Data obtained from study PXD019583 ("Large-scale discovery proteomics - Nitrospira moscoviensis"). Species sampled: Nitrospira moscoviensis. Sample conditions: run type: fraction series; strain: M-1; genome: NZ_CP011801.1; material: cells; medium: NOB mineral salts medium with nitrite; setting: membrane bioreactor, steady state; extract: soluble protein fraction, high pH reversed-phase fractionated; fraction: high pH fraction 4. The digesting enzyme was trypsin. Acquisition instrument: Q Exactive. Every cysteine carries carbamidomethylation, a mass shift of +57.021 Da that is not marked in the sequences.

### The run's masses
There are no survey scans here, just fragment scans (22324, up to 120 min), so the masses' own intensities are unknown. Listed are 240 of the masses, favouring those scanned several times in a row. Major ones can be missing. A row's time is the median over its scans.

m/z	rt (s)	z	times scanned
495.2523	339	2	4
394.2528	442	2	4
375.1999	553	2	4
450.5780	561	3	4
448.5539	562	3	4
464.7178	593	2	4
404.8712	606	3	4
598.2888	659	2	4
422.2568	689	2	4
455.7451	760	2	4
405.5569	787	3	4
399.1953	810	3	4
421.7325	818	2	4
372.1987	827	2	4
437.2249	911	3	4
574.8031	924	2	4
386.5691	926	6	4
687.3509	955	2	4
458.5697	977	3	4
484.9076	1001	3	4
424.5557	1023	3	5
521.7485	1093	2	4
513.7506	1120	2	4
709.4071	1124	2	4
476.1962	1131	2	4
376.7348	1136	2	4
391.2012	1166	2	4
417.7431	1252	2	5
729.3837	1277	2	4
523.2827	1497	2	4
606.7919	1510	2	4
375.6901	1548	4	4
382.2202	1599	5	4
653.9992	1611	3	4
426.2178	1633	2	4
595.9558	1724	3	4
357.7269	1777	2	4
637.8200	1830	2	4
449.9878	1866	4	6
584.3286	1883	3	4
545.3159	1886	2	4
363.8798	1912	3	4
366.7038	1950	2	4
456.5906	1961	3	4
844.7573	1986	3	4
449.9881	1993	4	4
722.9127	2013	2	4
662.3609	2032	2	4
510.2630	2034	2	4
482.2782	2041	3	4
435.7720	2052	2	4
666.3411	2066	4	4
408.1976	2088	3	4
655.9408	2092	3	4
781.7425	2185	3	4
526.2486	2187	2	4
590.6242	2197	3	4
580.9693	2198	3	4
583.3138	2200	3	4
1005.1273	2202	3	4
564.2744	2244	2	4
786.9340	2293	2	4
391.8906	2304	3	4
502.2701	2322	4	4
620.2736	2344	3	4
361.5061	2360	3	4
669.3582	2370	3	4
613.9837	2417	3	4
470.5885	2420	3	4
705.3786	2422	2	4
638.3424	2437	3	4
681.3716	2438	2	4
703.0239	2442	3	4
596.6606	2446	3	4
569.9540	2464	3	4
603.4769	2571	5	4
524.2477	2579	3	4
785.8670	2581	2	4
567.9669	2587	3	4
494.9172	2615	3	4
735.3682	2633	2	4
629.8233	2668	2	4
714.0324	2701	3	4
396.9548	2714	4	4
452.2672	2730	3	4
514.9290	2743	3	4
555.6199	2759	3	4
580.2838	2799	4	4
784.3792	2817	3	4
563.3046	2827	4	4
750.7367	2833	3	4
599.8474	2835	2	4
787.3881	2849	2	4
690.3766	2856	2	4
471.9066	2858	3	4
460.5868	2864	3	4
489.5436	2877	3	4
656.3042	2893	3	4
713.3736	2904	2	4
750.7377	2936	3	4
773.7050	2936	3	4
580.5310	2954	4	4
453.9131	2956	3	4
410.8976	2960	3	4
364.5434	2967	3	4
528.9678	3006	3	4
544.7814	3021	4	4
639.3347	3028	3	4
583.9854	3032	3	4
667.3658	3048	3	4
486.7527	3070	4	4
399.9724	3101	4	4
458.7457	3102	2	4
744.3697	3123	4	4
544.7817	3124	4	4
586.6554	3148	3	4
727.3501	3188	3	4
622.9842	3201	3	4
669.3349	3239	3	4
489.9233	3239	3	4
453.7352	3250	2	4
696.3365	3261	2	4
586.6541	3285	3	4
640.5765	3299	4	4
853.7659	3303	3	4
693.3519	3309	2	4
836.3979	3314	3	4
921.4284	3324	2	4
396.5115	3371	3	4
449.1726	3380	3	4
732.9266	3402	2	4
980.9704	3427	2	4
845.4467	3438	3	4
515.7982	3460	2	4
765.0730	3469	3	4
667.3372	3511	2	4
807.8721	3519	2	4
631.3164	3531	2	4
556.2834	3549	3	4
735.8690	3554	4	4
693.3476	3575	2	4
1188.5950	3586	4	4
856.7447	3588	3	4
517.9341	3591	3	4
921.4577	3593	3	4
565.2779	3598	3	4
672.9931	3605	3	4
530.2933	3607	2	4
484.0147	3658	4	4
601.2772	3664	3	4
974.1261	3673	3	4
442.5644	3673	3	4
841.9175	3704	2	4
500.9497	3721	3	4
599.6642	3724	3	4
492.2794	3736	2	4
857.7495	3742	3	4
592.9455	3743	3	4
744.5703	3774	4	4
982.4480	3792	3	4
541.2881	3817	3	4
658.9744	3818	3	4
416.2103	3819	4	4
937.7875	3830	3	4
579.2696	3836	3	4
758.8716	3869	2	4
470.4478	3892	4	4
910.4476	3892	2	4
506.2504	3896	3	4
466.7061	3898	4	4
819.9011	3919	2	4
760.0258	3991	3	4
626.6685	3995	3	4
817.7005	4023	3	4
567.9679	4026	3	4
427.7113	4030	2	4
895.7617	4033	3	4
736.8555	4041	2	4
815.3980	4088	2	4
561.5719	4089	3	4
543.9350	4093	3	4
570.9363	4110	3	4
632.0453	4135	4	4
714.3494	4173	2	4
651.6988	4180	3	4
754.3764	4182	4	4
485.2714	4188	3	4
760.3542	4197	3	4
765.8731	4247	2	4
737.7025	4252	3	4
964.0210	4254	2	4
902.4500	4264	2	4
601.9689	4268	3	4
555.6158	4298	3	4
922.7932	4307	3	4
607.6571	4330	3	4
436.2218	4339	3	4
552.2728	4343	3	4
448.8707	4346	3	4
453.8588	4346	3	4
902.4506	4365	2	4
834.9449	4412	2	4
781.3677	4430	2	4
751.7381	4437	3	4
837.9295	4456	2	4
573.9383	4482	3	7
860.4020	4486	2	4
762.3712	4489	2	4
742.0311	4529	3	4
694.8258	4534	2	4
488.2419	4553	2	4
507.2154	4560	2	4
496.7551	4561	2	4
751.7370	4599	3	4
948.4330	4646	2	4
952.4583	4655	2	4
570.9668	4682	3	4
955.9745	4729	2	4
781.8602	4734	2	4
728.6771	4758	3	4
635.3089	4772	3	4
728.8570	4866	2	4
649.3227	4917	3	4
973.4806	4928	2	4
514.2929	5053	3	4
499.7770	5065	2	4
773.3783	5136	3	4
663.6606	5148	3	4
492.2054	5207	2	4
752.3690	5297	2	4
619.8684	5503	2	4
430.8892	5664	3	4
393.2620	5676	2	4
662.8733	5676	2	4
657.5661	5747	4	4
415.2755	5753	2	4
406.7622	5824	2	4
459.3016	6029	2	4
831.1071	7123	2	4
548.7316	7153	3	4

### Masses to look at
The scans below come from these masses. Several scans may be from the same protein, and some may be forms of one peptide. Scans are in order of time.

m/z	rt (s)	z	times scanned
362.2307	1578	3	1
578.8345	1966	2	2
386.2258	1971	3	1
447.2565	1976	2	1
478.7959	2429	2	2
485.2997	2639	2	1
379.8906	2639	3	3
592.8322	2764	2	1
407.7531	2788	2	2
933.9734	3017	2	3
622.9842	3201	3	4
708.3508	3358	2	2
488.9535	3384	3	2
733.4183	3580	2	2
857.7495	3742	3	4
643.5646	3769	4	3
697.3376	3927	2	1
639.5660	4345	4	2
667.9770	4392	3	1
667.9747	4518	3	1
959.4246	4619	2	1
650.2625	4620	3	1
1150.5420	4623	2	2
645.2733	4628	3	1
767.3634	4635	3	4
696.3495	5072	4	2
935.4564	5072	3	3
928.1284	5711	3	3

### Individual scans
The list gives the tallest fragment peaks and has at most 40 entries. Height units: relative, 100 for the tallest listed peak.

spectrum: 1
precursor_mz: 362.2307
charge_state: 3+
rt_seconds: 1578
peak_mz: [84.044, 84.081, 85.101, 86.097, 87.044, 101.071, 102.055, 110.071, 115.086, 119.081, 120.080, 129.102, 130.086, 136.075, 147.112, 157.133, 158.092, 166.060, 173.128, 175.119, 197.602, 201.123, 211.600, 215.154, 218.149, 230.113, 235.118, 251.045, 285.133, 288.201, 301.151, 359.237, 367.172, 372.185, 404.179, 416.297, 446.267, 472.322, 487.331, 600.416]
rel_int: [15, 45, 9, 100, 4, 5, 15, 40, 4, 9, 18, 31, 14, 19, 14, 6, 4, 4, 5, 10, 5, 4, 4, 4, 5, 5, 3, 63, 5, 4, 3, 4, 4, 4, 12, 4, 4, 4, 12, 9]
Explained peaks: 147.112 is y1 | 416.297 is y3 | 487.331 is y4 | 600.416 is y5 | 230.113 is b2 | 301.151 is b3 | 372.185 is b4 | 129.102 is y1-18 | 130.086 is y1-17 | 84.044 is immonium Q-17 | 84.081 is immonium K-17 | 86.097 is immonium L/I | 101.071 is immonium Q
Best candidate: TQAAILAIRK (0.99)
Source protein: Transcriptional regulatory protein LiaR (liaR, A0A0K2G7I0)

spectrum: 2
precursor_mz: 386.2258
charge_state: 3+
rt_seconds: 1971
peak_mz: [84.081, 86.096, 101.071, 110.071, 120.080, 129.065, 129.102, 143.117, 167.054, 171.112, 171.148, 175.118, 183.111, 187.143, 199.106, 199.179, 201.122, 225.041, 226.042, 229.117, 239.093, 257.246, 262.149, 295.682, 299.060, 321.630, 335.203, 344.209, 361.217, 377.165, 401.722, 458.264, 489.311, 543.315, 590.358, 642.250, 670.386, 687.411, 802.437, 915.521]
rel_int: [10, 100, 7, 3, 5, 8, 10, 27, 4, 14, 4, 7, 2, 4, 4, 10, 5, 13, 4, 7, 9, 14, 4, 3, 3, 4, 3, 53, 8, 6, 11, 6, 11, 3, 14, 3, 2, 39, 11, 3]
Explained peaks: 175.118 is y1 | 262.149 is y2 | 361.217 is y3 | 489.311 is y4 | 590.358 is y5 | 295.682 is y5^2 | 687.411 is y6 | 344.209 is y6^2 | 802.437 is y7 | 401.722 is y7^2 | 915.521 is y8 | 458.264 is y8^2 | 543.315 is y10^2 | 129.065 is b2 | 670.386 is y6-17 | 335.203 is y6-18^2 | 101.071 is a2 | 143.117 is internal-GI-28 | 171.112 is internal-GI | 199.106 is internal-PT | 201.122 is internal-ID-28 | 229.117 is internal-ID | 84.081 is immonium K-17 | 86.096 is immonium L/I
Best candidate: AGIIDPTKVSR (0.99)
Source protein: Chaperonin GroEL (groEL, A0A0K2G9S5)

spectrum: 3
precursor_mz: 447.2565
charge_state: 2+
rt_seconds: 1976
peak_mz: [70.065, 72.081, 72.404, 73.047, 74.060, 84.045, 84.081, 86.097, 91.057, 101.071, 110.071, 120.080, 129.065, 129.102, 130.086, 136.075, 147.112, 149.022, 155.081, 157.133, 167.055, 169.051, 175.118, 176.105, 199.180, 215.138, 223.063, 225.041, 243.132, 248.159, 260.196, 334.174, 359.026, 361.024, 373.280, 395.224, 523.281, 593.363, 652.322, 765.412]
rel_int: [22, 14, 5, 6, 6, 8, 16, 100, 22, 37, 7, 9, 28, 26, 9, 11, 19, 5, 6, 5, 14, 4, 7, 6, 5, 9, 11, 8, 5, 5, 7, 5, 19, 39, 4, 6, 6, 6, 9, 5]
Explained peaks: 147.112 is y1 | 260.196 is y2 | 373.280 is y3 | 593.363 is y5 | 129.065 is b2 | 129.102 is y1-18 | 130.086 is y1-17 | 101.071 is a2 | 334.174 is internal-GYL | 74.060 is immonium T | 84.081 is immonium K-17 | 86.097 is immonium L/I | 136.075 is immonium Y
Best candidate: AGATGYLLK (0.99)
Source protein: Transcriptional regulatory protein LiaR (liaR, A0A0K2G7I0)

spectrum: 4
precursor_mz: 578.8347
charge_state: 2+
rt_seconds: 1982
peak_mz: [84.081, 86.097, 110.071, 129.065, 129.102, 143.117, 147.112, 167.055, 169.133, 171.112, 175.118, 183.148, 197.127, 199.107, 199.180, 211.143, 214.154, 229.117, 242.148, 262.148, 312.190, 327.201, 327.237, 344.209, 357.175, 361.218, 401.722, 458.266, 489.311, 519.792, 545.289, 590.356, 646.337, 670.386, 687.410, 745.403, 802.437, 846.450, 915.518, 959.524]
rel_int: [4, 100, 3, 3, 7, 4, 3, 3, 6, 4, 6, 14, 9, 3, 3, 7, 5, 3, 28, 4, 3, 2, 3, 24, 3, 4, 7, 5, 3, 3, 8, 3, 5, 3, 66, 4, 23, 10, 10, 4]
The same neutral mass as scan 2, at another charge and at about the same time. The peaks in common include scan 2's y4, y5, y6, y6^2, y7, y7^2, y8 and y8^2.
Explained peaks: 175.118 is y1 | 262.148 is y2 | 361.218 is y3 | 489.311 is y4 | 590.356 is y5 | 687.410 is y6 | 344.209 is y6^2 | 802.437 is y7 | 401.722 is y7^2 | 915.518 is y8 | 458.266 is y8^2 | 129.065 is b2 | 242.148 is b3 | 670.386 is y6-17 | 214.154 is a3 | 143.117 is internal-GI-28 | 171.112 is internal-GI | 199.107 is internal-PT | 229.117 is internal-ID | 327.201 is internal-PTK | 84.081 is immonium K-17 | 86.097 is immonium L/I
Best candidate: AGIIDPTKVSR (0.99)
Source protein: Chaperonin GroEL (groEL, A0A0K2G9S5)
Further peaks fit a co-eluting peptide: VPLTVTPTAEK, 2+, precursor 578.33. Ions: 147.112 is y1 | 197.127 is b2 | 545.289 is y5 | 646.337 is y6 | 745.403 is y7 | 846.450 is y8

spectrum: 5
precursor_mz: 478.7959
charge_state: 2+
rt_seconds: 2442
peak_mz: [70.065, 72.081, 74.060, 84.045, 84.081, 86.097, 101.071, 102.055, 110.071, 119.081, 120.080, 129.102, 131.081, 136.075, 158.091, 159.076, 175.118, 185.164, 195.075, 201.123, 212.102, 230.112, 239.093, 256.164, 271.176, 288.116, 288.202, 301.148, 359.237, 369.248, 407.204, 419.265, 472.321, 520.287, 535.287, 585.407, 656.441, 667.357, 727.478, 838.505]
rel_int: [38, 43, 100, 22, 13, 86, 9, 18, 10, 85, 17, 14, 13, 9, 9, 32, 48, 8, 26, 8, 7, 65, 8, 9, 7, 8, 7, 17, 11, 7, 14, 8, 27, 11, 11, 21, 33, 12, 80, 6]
Relative to scan 1, this peptide measures about 128.09 Da lighter. Recurring here: that scan's b2 and b3. Moved by the same mass: scan 1's y3 to 288.202 (y2 here), y4 to 359.237 (y3 here), y5 to 472.321 (y4 here).
Explained peaks: 175.118 is y1 | 288.202 is y2 | 359.237 is y3 | 472.321 is y4 | 585.407 is y5 | 656.441 is y6 | 727.478 is y7 | 230.112 is b2 | 301.148 is b3 | 158.091 is y1-17 | 271.176 is y2-17 | 838.505 is y8-17 | 212.102 is b2-18 | 74.060 is a1 | 256.164 is internal-AAI | 369.248 is internal-AAIL | 84.045 is immonium Q-17 | 86.097 is immonium L/I | 101.071 is immonium Q
Best candidate: TQAAILAIR (0.99)
Source protein: Transcriptional regulatory protein LiaR (liaR, A0A0K2G7I0)
Further peaks fit a co-eluting peptide: TGEFITMR, 2+, precursor 477.74. Ions: 159.076 is b2 | 288.116 is b3 | 407.204 is y3 | 520.287 is y4 | 667.357 is y5

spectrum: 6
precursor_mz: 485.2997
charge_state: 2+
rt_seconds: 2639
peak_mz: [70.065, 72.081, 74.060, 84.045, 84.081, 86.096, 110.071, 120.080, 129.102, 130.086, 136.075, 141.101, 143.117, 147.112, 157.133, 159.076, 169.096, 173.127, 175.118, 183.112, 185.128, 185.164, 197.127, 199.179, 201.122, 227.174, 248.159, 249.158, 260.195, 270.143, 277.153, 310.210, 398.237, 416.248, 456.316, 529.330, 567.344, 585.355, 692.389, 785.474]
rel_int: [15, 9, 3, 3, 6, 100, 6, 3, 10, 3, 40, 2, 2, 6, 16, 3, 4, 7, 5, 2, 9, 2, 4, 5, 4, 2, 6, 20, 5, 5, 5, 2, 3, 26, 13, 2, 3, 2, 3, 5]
Explained peaks: 147.112 is y1 | 260.195 is y2 | 456.316 is y4 | 585.355 is y5 | 785.474 is y7 | 185.128 is b2 | 129.102 is y1-18 | 130.086 is y1-17 | 567.344 is y5-18 | 692.389 is b7-18 | 157.133 is a2 | 159.076 is internal-AS | 173.127 is internal-SI-28 | 183.112 is internal-SI-18 | 197.127 is internal-PV | 201.122 is internal-SI | 310.210 is internal-PVL | 70.065 is immonium P | 72.081 is immonium V | 84.045 is immonium E-18 | 84.081 is immonium K-17 | 86.096 is immonium L/I
Best candidate: LASIEPVLK (0.99)
Source protein: Putative Cytochrome P450 (NITMOv2_0520, A0A0K2G7L5)

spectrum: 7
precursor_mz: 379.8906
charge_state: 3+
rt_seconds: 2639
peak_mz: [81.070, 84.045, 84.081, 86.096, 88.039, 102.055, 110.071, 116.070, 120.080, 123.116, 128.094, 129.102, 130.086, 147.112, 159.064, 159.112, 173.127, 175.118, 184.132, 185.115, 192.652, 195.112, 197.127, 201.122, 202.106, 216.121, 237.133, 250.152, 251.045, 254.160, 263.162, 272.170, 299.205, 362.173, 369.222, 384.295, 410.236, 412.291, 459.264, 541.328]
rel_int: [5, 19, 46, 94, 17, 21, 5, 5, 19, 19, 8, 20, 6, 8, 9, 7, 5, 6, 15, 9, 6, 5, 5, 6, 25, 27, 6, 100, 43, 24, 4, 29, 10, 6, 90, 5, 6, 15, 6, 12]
Explained peaks: 116.070 is y1 | 272.170 is y2 | 369.222 is y3 | 185.115 is y3^2 | 299.205 is b3 | 412.291 is b4 | 541.328 is b5 | 254.160 is y2-18 | 384.295 is a4 | 84.045 is immonium E-18 | 84.081 is immonium K-17 | 86.096 is immonium L/I | 88.039 is immonium D | 102.055 is immonium E
Best candidate: KGLIELDPRP (0.99)
Source protein: Transcriptional regulatory protein LiaR (liaR, A0A0K2G7I0)

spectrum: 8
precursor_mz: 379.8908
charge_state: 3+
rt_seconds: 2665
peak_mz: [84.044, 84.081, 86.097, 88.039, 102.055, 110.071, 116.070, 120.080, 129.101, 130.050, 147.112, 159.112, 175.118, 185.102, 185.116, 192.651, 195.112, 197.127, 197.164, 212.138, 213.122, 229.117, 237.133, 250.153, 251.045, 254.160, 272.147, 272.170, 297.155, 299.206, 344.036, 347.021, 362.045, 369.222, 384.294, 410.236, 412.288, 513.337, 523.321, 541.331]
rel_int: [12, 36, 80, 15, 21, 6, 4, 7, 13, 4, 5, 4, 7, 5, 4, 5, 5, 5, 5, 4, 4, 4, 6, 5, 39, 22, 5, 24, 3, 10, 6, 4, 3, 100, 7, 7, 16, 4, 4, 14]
Same precursor as scan 7 and at about the same time. Recurring here: that scan's b3, b4, b5, y1, y2, y3 and y3^2.
Explained peaks: 116.070 is y1 | 272.170 is y2 | 369.222 is y3 | 185.116 is y3^2 | 299.206 is b3 | 412.288 is b4 | 541.331 is b5 | 254.160 is y2-18 | 523.321 is b5-18 | 384.294 is a4 | 513.337 is a5 | 229.117 is internal-LD | 84.044 is immonium E-18 | 84.081 is immonium K-17 | 86.097 is immonium L/I | 88.039 is immonium D | 102.055 is immonium E
Best candidate: KGLIELDPRP (0.99)
Source protein: Transcriptional regulatory protein LiaR (liaR, A0A0K2G7I0)

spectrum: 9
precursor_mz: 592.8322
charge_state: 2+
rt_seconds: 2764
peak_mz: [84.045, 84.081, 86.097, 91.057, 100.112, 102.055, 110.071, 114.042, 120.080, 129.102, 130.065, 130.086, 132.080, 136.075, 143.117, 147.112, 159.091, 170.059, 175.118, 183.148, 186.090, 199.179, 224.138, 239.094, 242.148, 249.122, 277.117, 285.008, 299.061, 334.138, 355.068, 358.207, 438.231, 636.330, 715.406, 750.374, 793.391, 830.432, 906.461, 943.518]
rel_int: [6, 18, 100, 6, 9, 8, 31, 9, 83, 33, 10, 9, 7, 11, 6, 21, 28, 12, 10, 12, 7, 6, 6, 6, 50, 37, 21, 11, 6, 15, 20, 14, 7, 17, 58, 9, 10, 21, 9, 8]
Explained peaks: 175.118 is y1 | 715.406 is y6 | 358.207 is y6^2 | 830.432 is y7 | 943.518 is y8 | 242.148 is b3 | 224.138 is b3-18 | 86.097 is immonium L/I
Best candidate: AGIIDPTK(+27.99)VSR (0.35)
Source protein: Chaperonin GroEL (groEL, A0A0K2G9S5), if the peptide is right

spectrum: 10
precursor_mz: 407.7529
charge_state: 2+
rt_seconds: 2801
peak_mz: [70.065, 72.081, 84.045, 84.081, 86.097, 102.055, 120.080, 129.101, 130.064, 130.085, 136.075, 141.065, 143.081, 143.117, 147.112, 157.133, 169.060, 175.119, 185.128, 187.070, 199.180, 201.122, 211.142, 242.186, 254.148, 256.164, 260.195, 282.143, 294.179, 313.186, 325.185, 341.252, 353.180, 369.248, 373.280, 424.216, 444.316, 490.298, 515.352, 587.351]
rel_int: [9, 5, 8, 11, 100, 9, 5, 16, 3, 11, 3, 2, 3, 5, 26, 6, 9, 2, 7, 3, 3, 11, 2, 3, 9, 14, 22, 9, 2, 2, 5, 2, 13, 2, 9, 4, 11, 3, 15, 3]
Explained peaks: 147.112 is y1 | 260.195 is y2 | 373.280 is y3 | 444.316 is y4 | 515.352 is y5 | 187.070 is b2 | 129.101 is y1-18 | 130.085 is y1-17 | 242.186 is y2-18 | 169.060 is b2-18 | 282.143 is b3-18 | 353.180 is b4-18 | 424.216 is b5-18 | 102.055 is a1 | 143.081 is internal-AA | 157.133 is internal-LA-28 | 185.128 is internal-LA | 256.164 is internal-LAA | 313.186 is internal-GLAA | 369.248 is internal-LAAI | 84.045 is immonium E-18 | 84.081 is immonium K-17 | 86.097 is immonium L/I
Best candidate: EGLAAILK (0.99)
Source protein: Transcriptional regulatory protein LiaR (liaR, A0A0K2G7I0)

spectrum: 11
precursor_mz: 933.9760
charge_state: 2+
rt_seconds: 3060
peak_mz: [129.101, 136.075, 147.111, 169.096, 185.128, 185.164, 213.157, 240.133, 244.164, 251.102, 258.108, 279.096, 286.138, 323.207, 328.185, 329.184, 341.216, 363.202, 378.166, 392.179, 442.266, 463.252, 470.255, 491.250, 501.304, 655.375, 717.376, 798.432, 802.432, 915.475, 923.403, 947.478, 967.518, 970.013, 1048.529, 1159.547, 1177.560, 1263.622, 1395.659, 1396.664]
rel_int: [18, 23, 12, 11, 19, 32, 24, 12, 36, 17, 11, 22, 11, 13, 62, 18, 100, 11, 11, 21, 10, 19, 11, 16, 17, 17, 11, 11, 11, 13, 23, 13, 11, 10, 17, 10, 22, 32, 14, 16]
Explained peaks: 147.111 is y1 | 244.164 is y2 | 341.216 is y3 | 470.255 is y4 | 655.375 is y6 | 947.478 is y8 | 1048.529 is y9 | 1263.622 is y11 | 213.157 is b2 | 328.185 is b3 | 491.250 is b4 | 129.101 is y1-18 | 323.207 is y3-18 | 1159.547 is y10-17 | 185.164 is a2 | 463.252 is a4 | 251.102 is internal-DY-28 | 279.096 is internal-DY | 378.166 is internal-VDY | 392.179 is internal-DYL | 136.075 is immonium Y
Best candidate: IVDYLSQTYEGKEPPK (0.99)
Source protein: Putative dihem cytochrome c (NITMOv2_3642, A0A0K2GGR8)

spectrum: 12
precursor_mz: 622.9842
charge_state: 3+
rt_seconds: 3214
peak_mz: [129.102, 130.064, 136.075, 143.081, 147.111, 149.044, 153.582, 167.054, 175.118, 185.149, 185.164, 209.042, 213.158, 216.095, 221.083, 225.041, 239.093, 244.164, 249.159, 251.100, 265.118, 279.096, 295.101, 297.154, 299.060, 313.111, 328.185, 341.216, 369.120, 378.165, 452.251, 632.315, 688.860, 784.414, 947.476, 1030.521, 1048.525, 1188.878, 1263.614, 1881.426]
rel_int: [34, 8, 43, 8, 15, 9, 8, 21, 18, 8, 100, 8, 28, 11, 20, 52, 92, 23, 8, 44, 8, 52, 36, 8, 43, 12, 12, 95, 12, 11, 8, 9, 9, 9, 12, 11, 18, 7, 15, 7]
The same neutral mass as scan 11, at another charge, but 3 min later. The peaks in common include that scan's b2, b3, y1, y2, y3, y8, y9 and y11.
Explained peaks: 147.111 is y1 | 244.164 is y2 | 341.216 is y3 | 784.414 is y7 | 947.476 is y8 | 1048.525 is y9 | 1263.614 is y11 | 632.315 is y11^2 | 213.158 is b2 | 328.185 is b3 | 129.102 is y1-18 | 452.251 is y4-18 | 1030.521 is y9-18 | 185.164 is a2 | 216.095 is internal-SQ | 251.100 is internal-DY-28 | 265.118 is internal-TY | 279.096 is internal-DY | 378.165 is internal-VDY | 136.075 is immonium Y
Best candidate: IVDYLSQTYEGKEPPK (0.99)
Source protein: Putative dihem cytochrome c (NITMOv2_3642, A0A0K2GGR8)

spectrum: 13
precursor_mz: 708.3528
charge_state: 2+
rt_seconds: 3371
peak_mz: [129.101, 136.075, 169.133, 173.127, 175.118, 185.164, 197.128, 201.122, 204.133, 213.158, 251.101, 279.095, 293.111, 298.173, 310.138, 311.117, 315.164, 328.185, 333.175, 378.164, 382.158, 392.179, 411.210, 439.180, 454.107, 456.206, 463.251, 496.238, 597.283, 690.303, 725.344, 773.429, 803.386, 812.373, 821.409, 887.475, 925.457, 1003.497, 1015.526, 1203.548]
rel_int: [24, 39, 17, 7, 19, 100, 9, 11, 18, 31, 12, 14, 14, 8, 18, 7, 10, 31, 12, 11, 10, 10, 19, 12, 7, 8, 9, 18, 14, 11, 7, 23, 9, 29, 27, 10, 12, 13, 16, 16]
Compared with scan 12, the neutral mass is about 451.24 Da lighter. Recurring here: scan 12's b2 and b3. Moved by the same mass: scan 12's y7 to 333.175 (y3 here), y8 to 496.238 (y4 here), y9 to 597.283 (y5 here), y11 to 812.373 (y7 here).
Explained peaks: 204.133 is y2 | 333.175 is y3 | 496.238 is y4 | 597.283 is y5 | 725.344 is y6 | 812.373 is y7 | 925.457 is y8 | 1203.548 is y10 | 213.158 is b2 | 328.185 is b3 | 129.101 is y1-18 | 315.164 is y3-18 | 185.164 is a2 | 173.127 is internal-LS-28 | 201.122 is internal-LS | 251.101 is internal-DY-28 | 279.095 is internal-DY | 293.111 is internal-YE | 378.164 is internal-VDY | 392.179 is internal-DYL | 136.075 is immonium Y
Best candidate: IVDYLSQTYEGK (0.99)
Source protein: Putative dihem cytochrome c (NITMOv2_3642, A0A0K2GGR8)

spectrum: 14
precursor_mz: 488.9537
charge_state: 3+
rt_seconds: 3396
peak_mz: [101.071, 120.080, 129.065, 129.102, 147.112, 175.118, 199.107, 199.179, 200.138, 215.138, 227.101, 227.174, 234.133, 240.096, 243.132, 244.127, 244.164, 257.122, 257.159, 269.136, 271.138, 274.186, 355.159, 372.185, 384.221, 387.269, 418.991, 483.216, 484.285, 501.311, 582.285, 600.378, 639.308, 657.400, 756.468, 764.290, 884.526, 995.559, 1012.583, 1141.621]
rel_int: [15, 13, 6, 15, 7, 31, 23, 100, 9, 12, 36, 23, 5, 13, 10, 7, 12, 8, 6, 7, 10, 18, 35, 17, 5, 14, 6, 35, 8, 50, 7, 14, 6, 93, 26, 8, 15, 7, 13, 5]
Explained peaks: 175.118 is y1 | 274.186 is y2 | 387.269 is y3 | 501.311 is y4 | 600.378 is y5 | 657.400 is y6 | 756.468 is y7 | 884.526 is y8 | 1012.583 is y9 | 1141.621 is y10 | 227.174 is b2 | 257.159 is y2-17 | 484.285 is y4-17 | 995.559 is y9-17 | 199.179 is a2 | 199.107 is internal-PE-28 | 227.101 is internal-PE | 257.122 is internal-QQ | 271.138 is internal-GVN | 355.159 is internal-PEQ | 384.221 is internal-QVGV | 483.216 is internal-PEQQ | 582.285 is internal-PEQQV | 639.308 is internal-PEQQVG | 101.071 is immonium Q
Best candidate: LIPEQQVGVNIVR (0.99)
Source protein: Chaperonin GroEL (groEL, A0A0K2G9S5)

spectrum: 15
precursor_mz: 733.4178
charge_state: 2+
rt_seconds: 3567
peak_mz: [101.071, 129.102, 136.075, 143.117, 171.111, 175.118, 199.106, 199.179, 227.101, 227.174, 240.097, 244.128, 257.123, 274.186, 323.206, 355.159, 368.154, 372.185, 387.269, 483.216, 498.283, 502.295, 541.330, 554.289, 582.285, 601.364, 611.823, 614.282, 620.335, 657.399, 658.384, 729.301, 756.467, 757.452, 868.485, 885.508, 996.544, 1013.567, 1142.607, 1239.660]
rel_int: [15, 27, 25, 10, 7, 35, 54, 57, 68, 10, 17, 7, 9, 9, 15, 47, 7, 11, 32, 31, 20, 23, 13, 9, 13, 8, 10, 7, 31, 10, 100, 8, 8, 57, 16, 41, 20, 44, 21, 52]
Relative to scan 14, the neutral mass is about 0.98 Da heavier. The peaks in common include that scan's b2, y1, y2 and y3. Shifted by that mass: scan 14's y4 to 502.295, y5 to 601.364, y6 to 658.384, y7 to 757.452, y8 to 885.508.
Explained peaks: 175.118 is y1 | 274.186 is y2 | 387.269 is y3 | 502.295 is y4 | 601.364 is y5 | 658.384 is y6 | 757.452 is y7 | 885.508 is y8 | 1013.567 is y9 | 1142.607 is y10 | 1239.660 is y11 | 620.335 is y11^2 | 227.174 is b2 | 868.485 is y8-17 | 996.544 is y9-17 | 611.823 is y11-17^2 | 199.179 is a2 | 199.106 is internal-PE-28 | 227.101 is internal-PE | 257.123 is internal-QQ | 355.159 is internal-PEQ | 483.216 is internal-PEQQ | 582.285 is internal-PEQQV | 101.071 is immonium Q
Best candidate: LIPEQQVGVN(+0.98)IVR (0.99)
Source protein: Chaperonin GroEL (groEL, A0A0K2G9S5)

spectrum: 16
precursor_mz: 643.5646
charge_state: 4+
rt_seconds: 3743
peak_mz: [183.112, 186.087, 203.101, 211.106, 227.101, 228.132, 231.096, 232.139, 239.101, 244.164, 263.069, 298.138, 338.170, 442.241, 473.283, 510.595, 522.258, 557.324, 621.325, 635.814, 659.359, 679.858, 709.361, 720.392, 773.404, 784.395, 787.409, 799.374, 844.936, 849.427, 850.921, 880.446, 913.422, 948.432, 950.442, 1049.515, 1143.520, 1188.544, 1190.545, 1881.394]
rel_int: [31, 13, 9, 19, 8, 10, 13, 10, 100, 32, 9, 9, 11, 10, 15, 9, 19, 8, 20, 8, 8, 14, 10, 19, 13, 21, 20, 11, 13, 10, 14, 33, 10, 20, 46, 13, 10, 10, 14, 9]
Explained peaks: 522.258 is y4 | 621.325 is y5 | 784.395 is y6 | 913.422 is y7 | 1143.520 is y9 | 442.241 is b4 | 510.595 is b15^3 | 557.324 is y5-64 | 720.392 is y6-64 | 849.427 is y7-64
Best candidate: VRADKNVNAGFNAATEEYVDM(+15.99)IK (0.90)
Source protein: Chaperonin GroEL (groEL, A0A0K2G9S5)

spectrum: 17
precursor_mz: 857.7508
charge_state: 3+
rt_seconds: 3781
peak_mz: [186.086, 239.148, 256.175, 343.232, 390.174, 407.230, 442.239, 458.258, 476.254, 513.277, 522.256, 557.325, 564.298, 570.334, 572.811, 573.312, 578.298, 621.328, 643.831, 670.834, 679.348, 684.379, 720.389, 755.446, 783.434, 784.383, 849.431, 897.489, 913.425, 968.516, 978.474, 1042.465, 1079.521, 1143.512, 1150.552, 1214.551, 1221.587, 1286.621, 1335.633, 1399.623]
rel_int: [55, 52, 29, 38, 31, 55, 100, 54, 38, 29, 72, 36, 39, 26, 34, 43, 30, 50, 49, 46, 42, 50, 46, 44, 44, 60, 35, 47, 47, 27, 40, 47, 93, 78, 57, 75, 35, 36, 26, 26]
The same neutral mass as scan 16, at another charge. Recurring here: that scan's b4, y4, y5, y6, y7 and y9.
Explained peaks: 407.230 is y3 | 522.256 is y4 | 621.328 is y5 | 784.383 is y6 | 913.425 is y7 | 1042.465 is y8 | 1143.512 is y9 | 1214.551 is y10 | 1399.623 is y12 | 256.175 is b2 | 442.239 is b4 | 570.334 is b5 | 684.379 is b6 | 783.434 is b7 | 897.489 is b8 | 968.516 is b9 | 513.277 is b10^2 | 643.831 is b12^2 | 679.348 is b13^2 | 343.232 is y3-64 | 458.258 is y4-64 | 557.325 is y5-64 | 720.389 is y6-64 | 849.431 is y7-64 | 978.474 is y8-64 | 1079.521 is y9-64 | 1150.552 is y10-64 | 1221.587 is y11-64 | 1335.633 is y12-64 | 239.148 is b2-17 | 476.254 is b9-17^2 | 578.298 is b11-17^2 | 670.834 is b13-17^2 | 755.446 is a7 | 186.086 is internal-NA | 390.174 is internal-NAGF
Best candidate: VRADKNVNAGFNAATEEYVDM(+15.99)IK (0.99)
Source protein: Chaperonin GroEL (groEL, A0A0K2G9S5)

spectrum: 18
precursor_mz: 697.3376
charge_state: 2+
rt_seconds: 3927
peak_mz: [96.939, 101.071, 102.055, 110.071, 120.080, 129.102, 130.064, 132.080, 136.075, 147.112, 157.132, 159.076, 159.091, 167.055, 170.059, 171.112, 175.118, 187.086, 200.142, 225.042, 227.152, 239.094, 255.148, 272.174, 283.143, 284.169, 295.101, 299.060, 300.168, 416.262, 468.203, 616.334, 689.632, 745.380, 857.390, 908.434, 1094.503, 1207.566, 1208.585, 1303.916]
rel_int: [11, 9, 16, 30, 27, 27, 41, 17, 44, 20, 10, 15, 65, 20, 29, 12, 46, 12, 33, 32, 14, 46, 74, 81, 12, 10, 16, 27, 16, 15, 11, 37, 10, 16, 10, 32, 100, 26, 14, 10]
Explained peaks: 175.118 is y1 | 416.262 is y3 | 616.334 is y5 | 745.380 is y6 | 908.434 is y7 | 1094.503 is y9 | 300.168 is b2 | 272.174 is a2 | 171.112 is internal-LG | 101.071 is immonium Q | 102.055 is immonium E | 136.075 is immonium Y | 159.091 is immonium W
Best candidate: WLGEYEAELQR (0.99)
Source protein: SnoaL-like domain-containing protein (NITMOv2_4337, A0A0K2GIC2)

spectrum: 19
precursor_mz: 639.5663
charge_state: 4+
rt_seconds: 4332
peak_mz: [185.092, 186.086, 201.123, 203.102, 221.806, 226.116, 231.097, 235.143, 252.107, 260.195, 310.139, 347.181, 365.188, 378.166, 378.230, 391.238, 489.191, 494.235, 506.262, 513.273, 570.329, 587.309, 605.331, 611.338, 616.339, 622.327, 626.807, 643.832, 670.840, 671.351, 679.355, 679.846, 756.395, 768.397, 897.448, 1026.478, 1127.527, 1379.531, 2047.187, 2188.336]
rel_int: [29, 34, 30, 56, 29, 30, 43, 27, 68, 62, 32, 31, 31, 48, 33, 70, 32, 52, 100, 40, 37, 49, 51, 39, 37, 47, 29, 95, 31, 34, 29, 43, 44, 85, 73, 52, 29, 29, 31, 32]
Against scan 16, this peptide measures about 15.99 Da lighter. Moved by the same mass: that scan's y4 to 506.262, y5 to 605.331, y6 to 768.397, y7 to 897.448, y9 to 1127.527.
Explained peaks: 260.195 is y2 | 391.238 is y3 | 506.262 is y4 | 605.331 is y5 | 768.397 is y6 | 897.448 is y7 | 1026.478 is y8 | 1127.527 is y9 | 570.329 is b5 | 513.273 is b10^2 | 643.832 is b12^2 | 679.355 is b13^2 | 670.840 is b13-17^2 | 756.395 is b15-18^2 | 186.086 is internal-NA | 203.102 is internal-TE-28 | 231.097 is internal-TE | 378.166 is internal-YVD
Best candidate: VRADKNVNAGFNAATEEYVDMIK (0.99)
Source protein: Chaperonin GroEL (groEL, A0A0K2G9S5)

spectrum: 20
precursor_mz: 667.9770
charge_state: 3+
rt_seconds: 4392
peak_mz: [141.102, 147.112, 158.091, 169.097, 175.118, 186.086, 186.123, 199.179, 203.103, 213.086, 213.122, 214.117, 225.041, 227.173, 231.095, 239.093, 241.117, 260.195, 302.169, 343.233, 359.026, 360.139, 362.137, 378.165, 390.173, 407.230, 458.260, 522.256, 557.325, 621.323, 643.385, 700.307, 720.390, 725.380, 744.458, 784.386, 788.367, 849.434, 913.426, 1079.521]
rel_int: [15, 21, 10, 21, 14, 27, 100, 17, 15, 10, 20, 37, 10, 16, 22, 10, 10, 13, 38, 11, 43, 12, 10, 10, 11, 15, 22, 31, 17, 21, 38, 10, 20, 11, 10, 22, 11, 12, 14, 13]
Relative to scan 16, this peptide measures about 569.32 Da lighter. Shared peaks include that scan's y4, y5, y6 and y7.
Explained peaks: 147.112 is y1 | 260.195 is y2 | 407.230 is y3 | 522.256 is y4 | 621.323 is y5 | 784.386 is y6 | 913.426 is y7 | 214.117 is b2 | 788.367 is b8 | 343.233 is y3-64 | 458.260 is y4-64 | 557.325 is y5-64 | 720.390 is y6-64 | 849.434 is y7-64 | 1079.521 is y9-64 | 700.307 is b7-17 | 186.123 is a2 | 360.139 is internal-TEE | 362.137 is internal-VDM(+15.99) | 378.165 is internal-YVD | 390.173 is internal-NAGF
Best candidate: NVNAGFNAATEEYVDM(+15.99)IK (0.99)
Source protein: Chaperonin GroEL (groEL, A0A0K2G9S5)

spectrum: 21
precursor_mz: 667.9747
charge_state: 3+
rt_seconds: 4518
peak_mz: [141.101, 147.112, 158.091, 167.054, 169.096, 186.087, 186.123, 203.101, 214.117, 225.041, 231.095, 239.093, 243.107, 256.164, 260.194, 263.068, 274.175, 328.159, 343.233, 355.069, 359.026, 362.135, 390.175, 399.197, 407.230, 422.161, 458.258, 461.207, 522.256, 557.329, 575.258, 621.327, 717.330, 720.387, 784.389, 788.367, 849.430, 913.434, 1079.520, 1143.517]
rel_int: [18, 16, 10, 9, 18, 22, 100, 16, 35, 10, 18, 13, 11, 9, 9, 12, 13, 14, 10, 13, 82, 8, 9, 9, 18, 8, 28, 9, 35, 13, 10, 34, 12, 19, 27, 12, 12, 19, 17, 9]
Same precursor as scan 20, but 2 min later. The peaks in common include scan 20's b8, y1, y2, y3, y4, y5, y6 and y7.
Explained peaks: 147.112 is y1 | 260.194 is y2 | 407.230 is y3 | 522.256 is y4 | 621.327 is y5 | 784.389 is y6 | 913.434 is y7 | 1143.517 is y9 | 214.117 is b2 | 328.159 is b3 | 399.197 is b4 | 717.330 is b7 | 788.367 is b8 | 343.233 is y3-64 | 458.258 is y4-64 | 557.329 is y5-64 | 720.387 is y6-64 | 849.430 is y7-64 | 1079.520 is y9-64 | 186.123 is a2 | 158.091 is internal-NA-28 | 186.087 is internal-NA | 203.101 is internal-TE-28 | 231.095 is internal-TE | 243.107 is internal-NAG | 263.068 is internal-DM(+15.99) | 362.135 is internal-VDM(+15.99) | 390.175 is internal-NAGF
Best candidate: NVNAGFNAATEEYVDM(+15.99)IK (0.99)
Source protein: Chaperonin GroEL (groEL, A0A0K2G9S5)

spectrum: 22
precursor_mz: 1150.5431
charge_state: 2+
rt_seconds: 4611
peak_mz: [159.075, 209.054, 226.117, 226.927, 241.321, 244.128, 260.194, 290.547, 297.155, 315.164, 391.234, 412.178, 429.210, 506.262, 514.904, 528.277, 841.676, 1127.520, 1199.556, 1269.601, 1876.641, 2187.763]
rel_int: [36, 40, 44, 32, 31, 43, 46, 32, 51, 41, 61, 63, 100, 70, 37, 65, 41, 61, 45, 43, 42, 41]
Compared with scan 19, the neutral mass is about 255.16 Da lighter. Shared peaks include scan 19's y2, y3, y4 and y9. Shifted by that mass: scan 19's b5 to 315.164 (b3 here).
Explained peaks: 260.194 is y2 | 391.234 is y3 | 506.262 is y4 | 1127.520 is y9 | 1269.601 is y11 | 315.164 is b3 | 429.210 is b4 | 528.277 is b5 | 297.155 is b3-18 | 412.178 is b4-17 | 159.075 is a2 | 244.128 is internal-DK
Best candidate: ADKNVNAGFNAATEEYVDMIK (0.90)
Source protein: Chaperonin GroEL (groEL, A0A0K2G9S5)

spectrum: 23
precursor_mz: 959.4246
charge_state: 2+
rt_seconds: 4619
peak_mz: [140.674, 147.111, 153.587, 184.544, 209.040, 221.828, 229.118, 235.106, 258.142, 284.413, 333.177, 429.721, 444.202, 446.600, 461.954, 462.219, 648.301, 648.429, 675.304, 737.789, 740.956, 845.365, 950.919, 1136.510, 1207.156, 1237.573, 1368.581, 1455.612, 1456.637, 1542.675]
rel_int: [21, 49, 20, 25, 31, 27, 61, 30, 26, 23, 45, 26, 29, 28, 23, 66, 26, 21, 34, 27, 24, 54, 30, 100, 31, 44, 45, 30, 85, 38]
Explained peaks: 147.111 is y1 | 333.177 is y3 | 462.219 is y4 | 1136.510 is y10 | 1237.573 is y11 | 1368.581 is y12 | 1455.612 is y13 | 1542.675 is y14 | 845.365 is y15^2 | 229.118 is b2 | 1456.637 is b13 | 258.142 is y2-18 | 444.202 is y4-18 | 950.919 is p-17^2 | 235.106 is internal-FS | 675.304 is internal-PQQLAD(+21.98)
Best candidate: LDFSSMTPQQLADEGEK + a sodium ion in place of a proton (+21.982 Da) (site open) (0.90)
Source protein: Putative dihem cytochrome c (NITMOv2_3642, A0A0K2GGR8)

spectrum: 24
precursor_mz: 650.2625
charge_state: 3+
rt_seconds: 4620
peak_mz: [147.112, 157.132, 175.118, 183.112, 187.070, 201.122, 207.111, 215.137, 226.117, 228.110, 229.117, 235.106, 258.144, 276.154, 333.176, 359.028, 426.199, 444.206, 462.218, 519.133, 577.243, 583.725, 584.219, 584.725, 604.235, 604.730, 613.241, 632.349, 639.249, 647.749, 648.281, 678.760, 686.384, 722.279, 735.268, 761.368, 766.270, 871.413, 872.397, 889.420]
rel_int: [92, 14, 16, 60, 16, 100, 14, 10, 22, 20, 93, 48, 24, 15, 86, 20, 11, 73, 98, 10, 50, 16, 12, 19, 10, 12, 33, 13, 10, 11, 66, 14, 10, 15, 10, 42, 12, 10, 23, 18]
Explained peaks: none
Best candidate: no peptide assigned

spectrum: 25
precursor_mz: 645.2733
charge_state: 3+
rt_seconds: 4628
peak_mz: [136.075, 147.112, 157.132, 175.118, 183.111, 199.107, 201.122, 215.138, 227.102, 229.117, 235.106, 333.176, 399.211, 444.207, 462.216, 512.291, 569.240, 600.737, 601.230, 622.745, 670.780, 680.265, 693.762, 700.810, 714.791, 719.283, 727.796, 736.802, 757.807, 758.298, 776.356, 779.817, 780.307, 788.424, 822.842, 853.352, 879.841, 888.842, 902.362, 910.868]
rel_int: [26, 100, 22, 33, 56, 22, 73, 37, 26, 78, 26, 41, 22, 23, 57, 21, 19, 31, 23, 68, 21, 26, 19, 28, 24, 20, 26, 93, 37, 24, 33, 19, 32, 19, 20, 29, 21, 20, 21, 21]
Explained peaks: 147.112 is y1 | 333.176 is y3 | 462.216 is y4 | 779.817 is y14^2 | 853.352 is y15^2 | 569.240 is y15^3 | 910.868 is y16^2 | 229.117 is b2 | 444.207 is y4-18 | 727.796 is y13-17^2 | 902.362 is y16-17^2 | 201.122 is a2
Best candidate: LDFSSMTPQQLADEGEK + a calcium ion in place of two protons (+37.947 Da) (site open) (0.40)
Source protein: Putative dihem cytochrome c (NITMOv2_3642, A0A0K2GGR8), if the peptide is right

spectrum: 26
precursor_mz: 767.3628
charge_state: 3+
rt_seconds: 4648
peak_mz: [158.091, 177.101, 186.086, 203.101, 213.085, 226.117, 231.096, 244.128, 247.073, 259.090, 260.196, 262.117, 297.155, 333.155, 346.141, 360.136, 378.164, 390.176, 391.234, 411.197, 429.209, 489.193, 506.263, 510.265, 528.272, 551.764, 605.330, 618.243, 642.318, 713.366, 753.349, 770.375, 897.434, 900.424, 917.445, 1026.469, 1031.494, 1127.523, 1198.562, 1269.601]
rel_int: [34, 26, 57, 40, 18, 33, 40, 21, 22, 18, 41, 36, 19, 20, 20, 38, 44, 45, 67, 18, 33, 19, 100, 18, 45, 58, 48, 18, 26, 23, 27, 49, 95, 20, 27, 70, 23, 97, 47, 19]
Same neutral mass as scan 22, in a different charge state. Recurring here: scan 22's b4, b5, y2, y3, y4, y9 and y11.
Explained peaks: 260.196 is y2 | 391.234 is y3 | 506.263 is y4 | 605.330 is y5 | 897.434 is y7 | 1026.469 is y8 | 1127.523 is y9 | 1198.562 is y10 | 1269.601 is y11 | 429.209 is b4 | 528.272 is b5 | 642.318 is b6 | 770.375 is b8 | 917.445 is b9 | 1031.494 is b10 | 551.764 is b11^2 | 297.155 is b3-18 | 411.197 is b4-18 | 510.265 is b5-18 | 753.349 is b8-17 | 900.424 is b9-17 | 158.091 is internal-NA-28 | 186.086 is internal-NA | 203.101 is internal-TE-28 | 213.085 is internal-TE-18 | 231.096 is internal-TE | 244.128 is internal-DK | 247.073 is internal-DM | 259.090 is internal-EE | 262.117 is internal-FN | 333.155 is internal-FNA | 346.141 is internal-VDM | 360.136 is internal-TEE | 378.164 is internal-YVD | 390.176 is internal-NAGF
Best candidate: ADKNVNAGFNAATEEYVDMIK (0.99)
Source protein: Chaperonin GroEL (groEL, A0A0K2G9S5)

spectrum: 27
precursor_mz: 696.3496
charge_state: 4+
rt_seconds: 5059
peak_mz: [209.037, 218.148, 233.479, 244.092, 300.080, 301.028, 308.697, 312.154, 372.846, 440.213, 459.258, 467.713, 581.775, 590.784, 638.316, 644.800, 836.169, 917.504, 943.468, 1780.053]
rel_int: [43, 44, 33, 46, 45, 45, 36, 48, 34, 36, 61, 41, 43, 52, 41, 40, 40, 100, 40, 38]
Explained peaks: 218.148 is y2 | 917.504 is y8 | 459.258 is y8^2 | 590.784 is b12^2 | 644.800 is y12-17^2 | 467.713 is b9-17^2 | 581.775 is b12-18^2 | 638.316 is b13-18^2 | 244.092 is internal-DQ | 312.154 is internal-PVD | 440.213 is internal-PVDQ
Best candidate: QQEDKPAGPASALLADGSEPVDQIFAK (0.60)
Source protein: Putative dihem cytochrome c (NITMOv2_3642, A0A0K2GGR8), if the peptide is right

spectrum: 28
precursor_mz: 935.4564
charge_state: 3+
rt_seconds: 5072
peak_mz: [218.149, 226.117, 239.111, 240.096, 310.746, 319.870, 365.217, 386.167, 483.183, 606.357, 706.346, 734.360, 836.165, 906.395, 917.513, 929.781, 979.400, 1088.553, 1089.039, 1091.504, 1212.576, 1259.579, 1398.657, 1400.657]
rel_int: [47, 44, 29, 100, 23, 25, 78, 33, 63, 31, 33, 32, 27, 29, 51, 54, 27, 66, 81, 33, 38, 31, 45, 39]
Explained peaks: 218.149 is y2 | 365.217 is y3 | 606.357 is y5 | 917.513 is y8 | 1212.576 is y11 | 1398.657 is y13 | 1088.553 is y22^2 | 386.167 is b3 | 239.111 is b2-18 | 240.096 is b2-17 | 483.183 is b4-18 | 1091.504 is b11-18 | 929.781 is p-17^3 | 226.117 is internal-PAG
Best candidate: QQEDKPAGPASALLADGSEPVDQIFAK with a sodium ion in place of a proton (+21.982 Da); the site is not settled (0.40)
Source protein: Putative dihem cytochrome c (NITMOv2_3642, A0A0K2GGR8), if the peptide is right

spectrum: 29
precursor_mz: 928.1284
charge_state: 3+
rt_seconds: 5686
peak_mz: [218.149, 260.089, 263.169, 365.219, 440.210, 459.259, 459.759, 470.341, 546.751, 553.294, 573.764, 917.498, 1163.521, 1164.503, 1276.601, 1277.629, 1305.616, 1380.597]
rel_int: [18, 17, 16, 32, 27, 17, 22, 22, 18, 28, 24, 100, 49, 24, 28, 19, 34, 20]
Explained peaks: 218.149 is y2 | 365.219 is y3 | 917.498 is y8 | 459.259 is y8^2 | 1305.616 is y12 | 546.751 is b11-17^2 | 1163.521 is b12-17 | 1276.601 is b13-17 | 260.089 is internal-DGS | 440.210 is internal-PVDQ | 553.294 is internal-PVDQI
Best candidate: QQEDKPAGPASALLADGSEPVDQIFAK (0.60)
Source protein: Putative dihem cytochrome c (NITMOv2_3642, A0A0K2GGR8), if the peptide is right

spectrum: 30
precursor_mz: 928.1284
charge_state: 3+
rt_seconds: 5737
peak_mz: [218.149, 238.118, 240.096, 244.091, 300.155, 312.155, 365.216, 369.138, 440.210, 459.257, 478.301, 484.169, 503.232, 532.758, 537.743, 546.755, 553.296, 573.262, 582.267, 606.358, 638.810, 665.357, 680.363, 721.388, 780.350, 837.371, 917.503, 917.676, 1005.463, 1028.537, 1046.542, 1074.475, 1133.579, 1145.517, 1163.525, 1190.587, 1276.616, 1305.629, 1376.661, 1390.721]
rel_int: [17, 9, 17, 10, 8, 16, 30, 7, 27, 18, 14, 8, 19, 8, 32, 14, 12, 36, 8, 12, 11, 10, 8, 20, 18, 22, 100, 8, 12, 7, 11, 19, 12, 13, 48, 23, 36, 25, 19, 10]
Explained peaks: 218.149 is y2 | 365.216 is y3 | 478.301 is y4 | 606.358 is y5 | 721.388 is y6 | 917.503 is y8 | 459.257 is y8^2 | 1046.542 is y9 | 1133.579 is y10 | 1190.587 is y11 | 1305.629 is y12 | 1376.661 is y13 | 1028.537 is y9-18 | 240.096 is b2-17 | 369.138 is b3-17 | 484.169 is b4-17 | 780.350 is b7-17 | 837.371 is b8-17 | 1005.463 is b10-17 | 503.232 is b10-17^2 | 546.755 is b11-17^2 | 1163.525 is b12-17 | 582.267 is b12-17^2 | 1276.616 is b13-17 | 638.810 is b13-17^2 | 244.091 is internal-DQ | 300.155 is internal-LAD | 312.155 is internal-PVD | 440.210 is internal-PVDQ | 553.296 is internal-PVDQI
Best candidate: QQEDKPAGPASALLADGSEPVDQIFAK (0.90)
Source protein: Putative dihem cytochrome c (NITMOv2_3642, A0A0K2GGR8)

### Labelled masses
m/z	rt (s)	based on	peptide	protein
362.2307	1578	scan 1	TQAAILAIRK	liaR
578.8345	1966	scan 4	AGIIDPTKVSR	groEL
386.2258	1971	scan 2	AGIIDPTKVSR	groEL
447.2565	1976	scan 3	AGATGYLLK	liaR
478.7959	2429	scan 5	TQAAILAIR	liaR
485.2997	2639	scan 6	LASIEPVLK	Putative Cytochrome P450 (A0A0K2G7L5)
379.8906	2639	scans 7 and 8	KGLIELDPRP	liaR
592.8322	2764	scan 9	AGIIDPTK(+27.99)VSR (only a guess)	groEL, if the peptide is right
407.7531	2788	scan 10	EGLAAILK	liaR
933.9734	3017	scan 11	IVDYLSQTYEGKEPPK	Putative dihem cytochrome c (A0A0K2GGR8)
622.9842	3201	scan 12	IVDYLSQTYEGKEPPK	Putative dihem cytochrome c (A0A0K2GGR8)
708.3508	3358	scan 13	IVDYLSQTYEGK	Putative dihem cytochrome c (A0A0K2GGR8)
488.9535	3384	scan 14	LIPEQQVGVNIVR	groEL
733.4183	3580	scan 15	LIPEQQVGVN(+0.98)IVR	groEL
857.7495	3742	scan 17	VRADKNVNAGFNAATEEYVDM(+15.99)IK	groEL
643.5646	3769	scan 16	VRADKNVNAGFNAATEEYVDM(+15.99)IK	groEL
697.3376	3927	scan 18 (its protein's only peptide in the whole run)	WLGEYEAELQR	SnoaL-like domain-containing protein (A0A0K2GIC2) (rests on one peptide)
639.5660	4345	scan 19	VRADKNVNAGFNAATEEYVDMIK	groEL
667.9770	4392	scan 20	NVNAGFNAATEEYVDM(+15.99)IK	groEL
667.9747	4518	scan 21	NVNAGFNAATEEYVDM(+15.99)IK	groEL
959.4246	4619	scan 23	LDFSSMTPQQLADEGEK plus a sodium ion in place of a proton (+21.982 Da), site not determined	Putative dihem cytochrome c (A0A0K2GGR8)
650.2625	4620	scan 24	unlabelled	-
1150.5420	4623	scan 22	ADKNVNAGFNAATEEYVDMIK	groEL
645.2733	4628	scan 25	LDFSSMTPQQLADEGEK and a calcium ion in place of two protons (+37.947 Da), position not fixed by the fragments (only a guess)	Putative dihem cytochrome c (A0A0K2GGR8), if the peptide is right
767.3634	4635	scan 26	ADKNVNAGFNAATEEYVDMIK	groEL
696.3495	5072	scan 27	QQEDKPAGPASALLADGSEPVDQIFAK (uncertain)	Putative dihem cytochrome c (A0A0K2GGR8), if the peptide is right
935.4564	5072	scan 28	QQEDKPAGPASALLADGSEPVDQIFAK plus a sodium ion in place of a proton (+21.982 Da), site not determined (only a guess)	Putative dihem cytochrome c (A0A0K2GGR8), if the peptide is right
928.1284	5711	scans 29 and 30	QQEDKPAGPASALLADGSEPVDQIFAK	Putative dihem cytochrome c (A0A0K2GGR8)

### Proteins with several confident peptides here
- Scans 1, 3, 5, 7, 8 and 10: 5 peptides of Transcriptional regulatory protein LiaR (liaR, A0A0K2G7I0). These scans cover residues 17-24, 98-106 and 205-223 of its 223 residues.
- Scans 2, 4, 14, 15, 16, 17, 19, 20, 21, 22 and 26: 5 peptides of Chaperonin GroEL (groEL, A0A0K2G9S5). These scans cover residues 430-442 and 467-500 of its 545 residues. Scan 9 may belong here too.
- Scans 11, 12, 13, 23 and 30: 4 peptides of Putative dihem cytochrome c (NITMOv2_3642, A0A0K2GGR8). These scans cover residues 130-146, 309-335 and 420-435 of its 437 residues. Scans 25, 27, 28 and 29 may belong here too.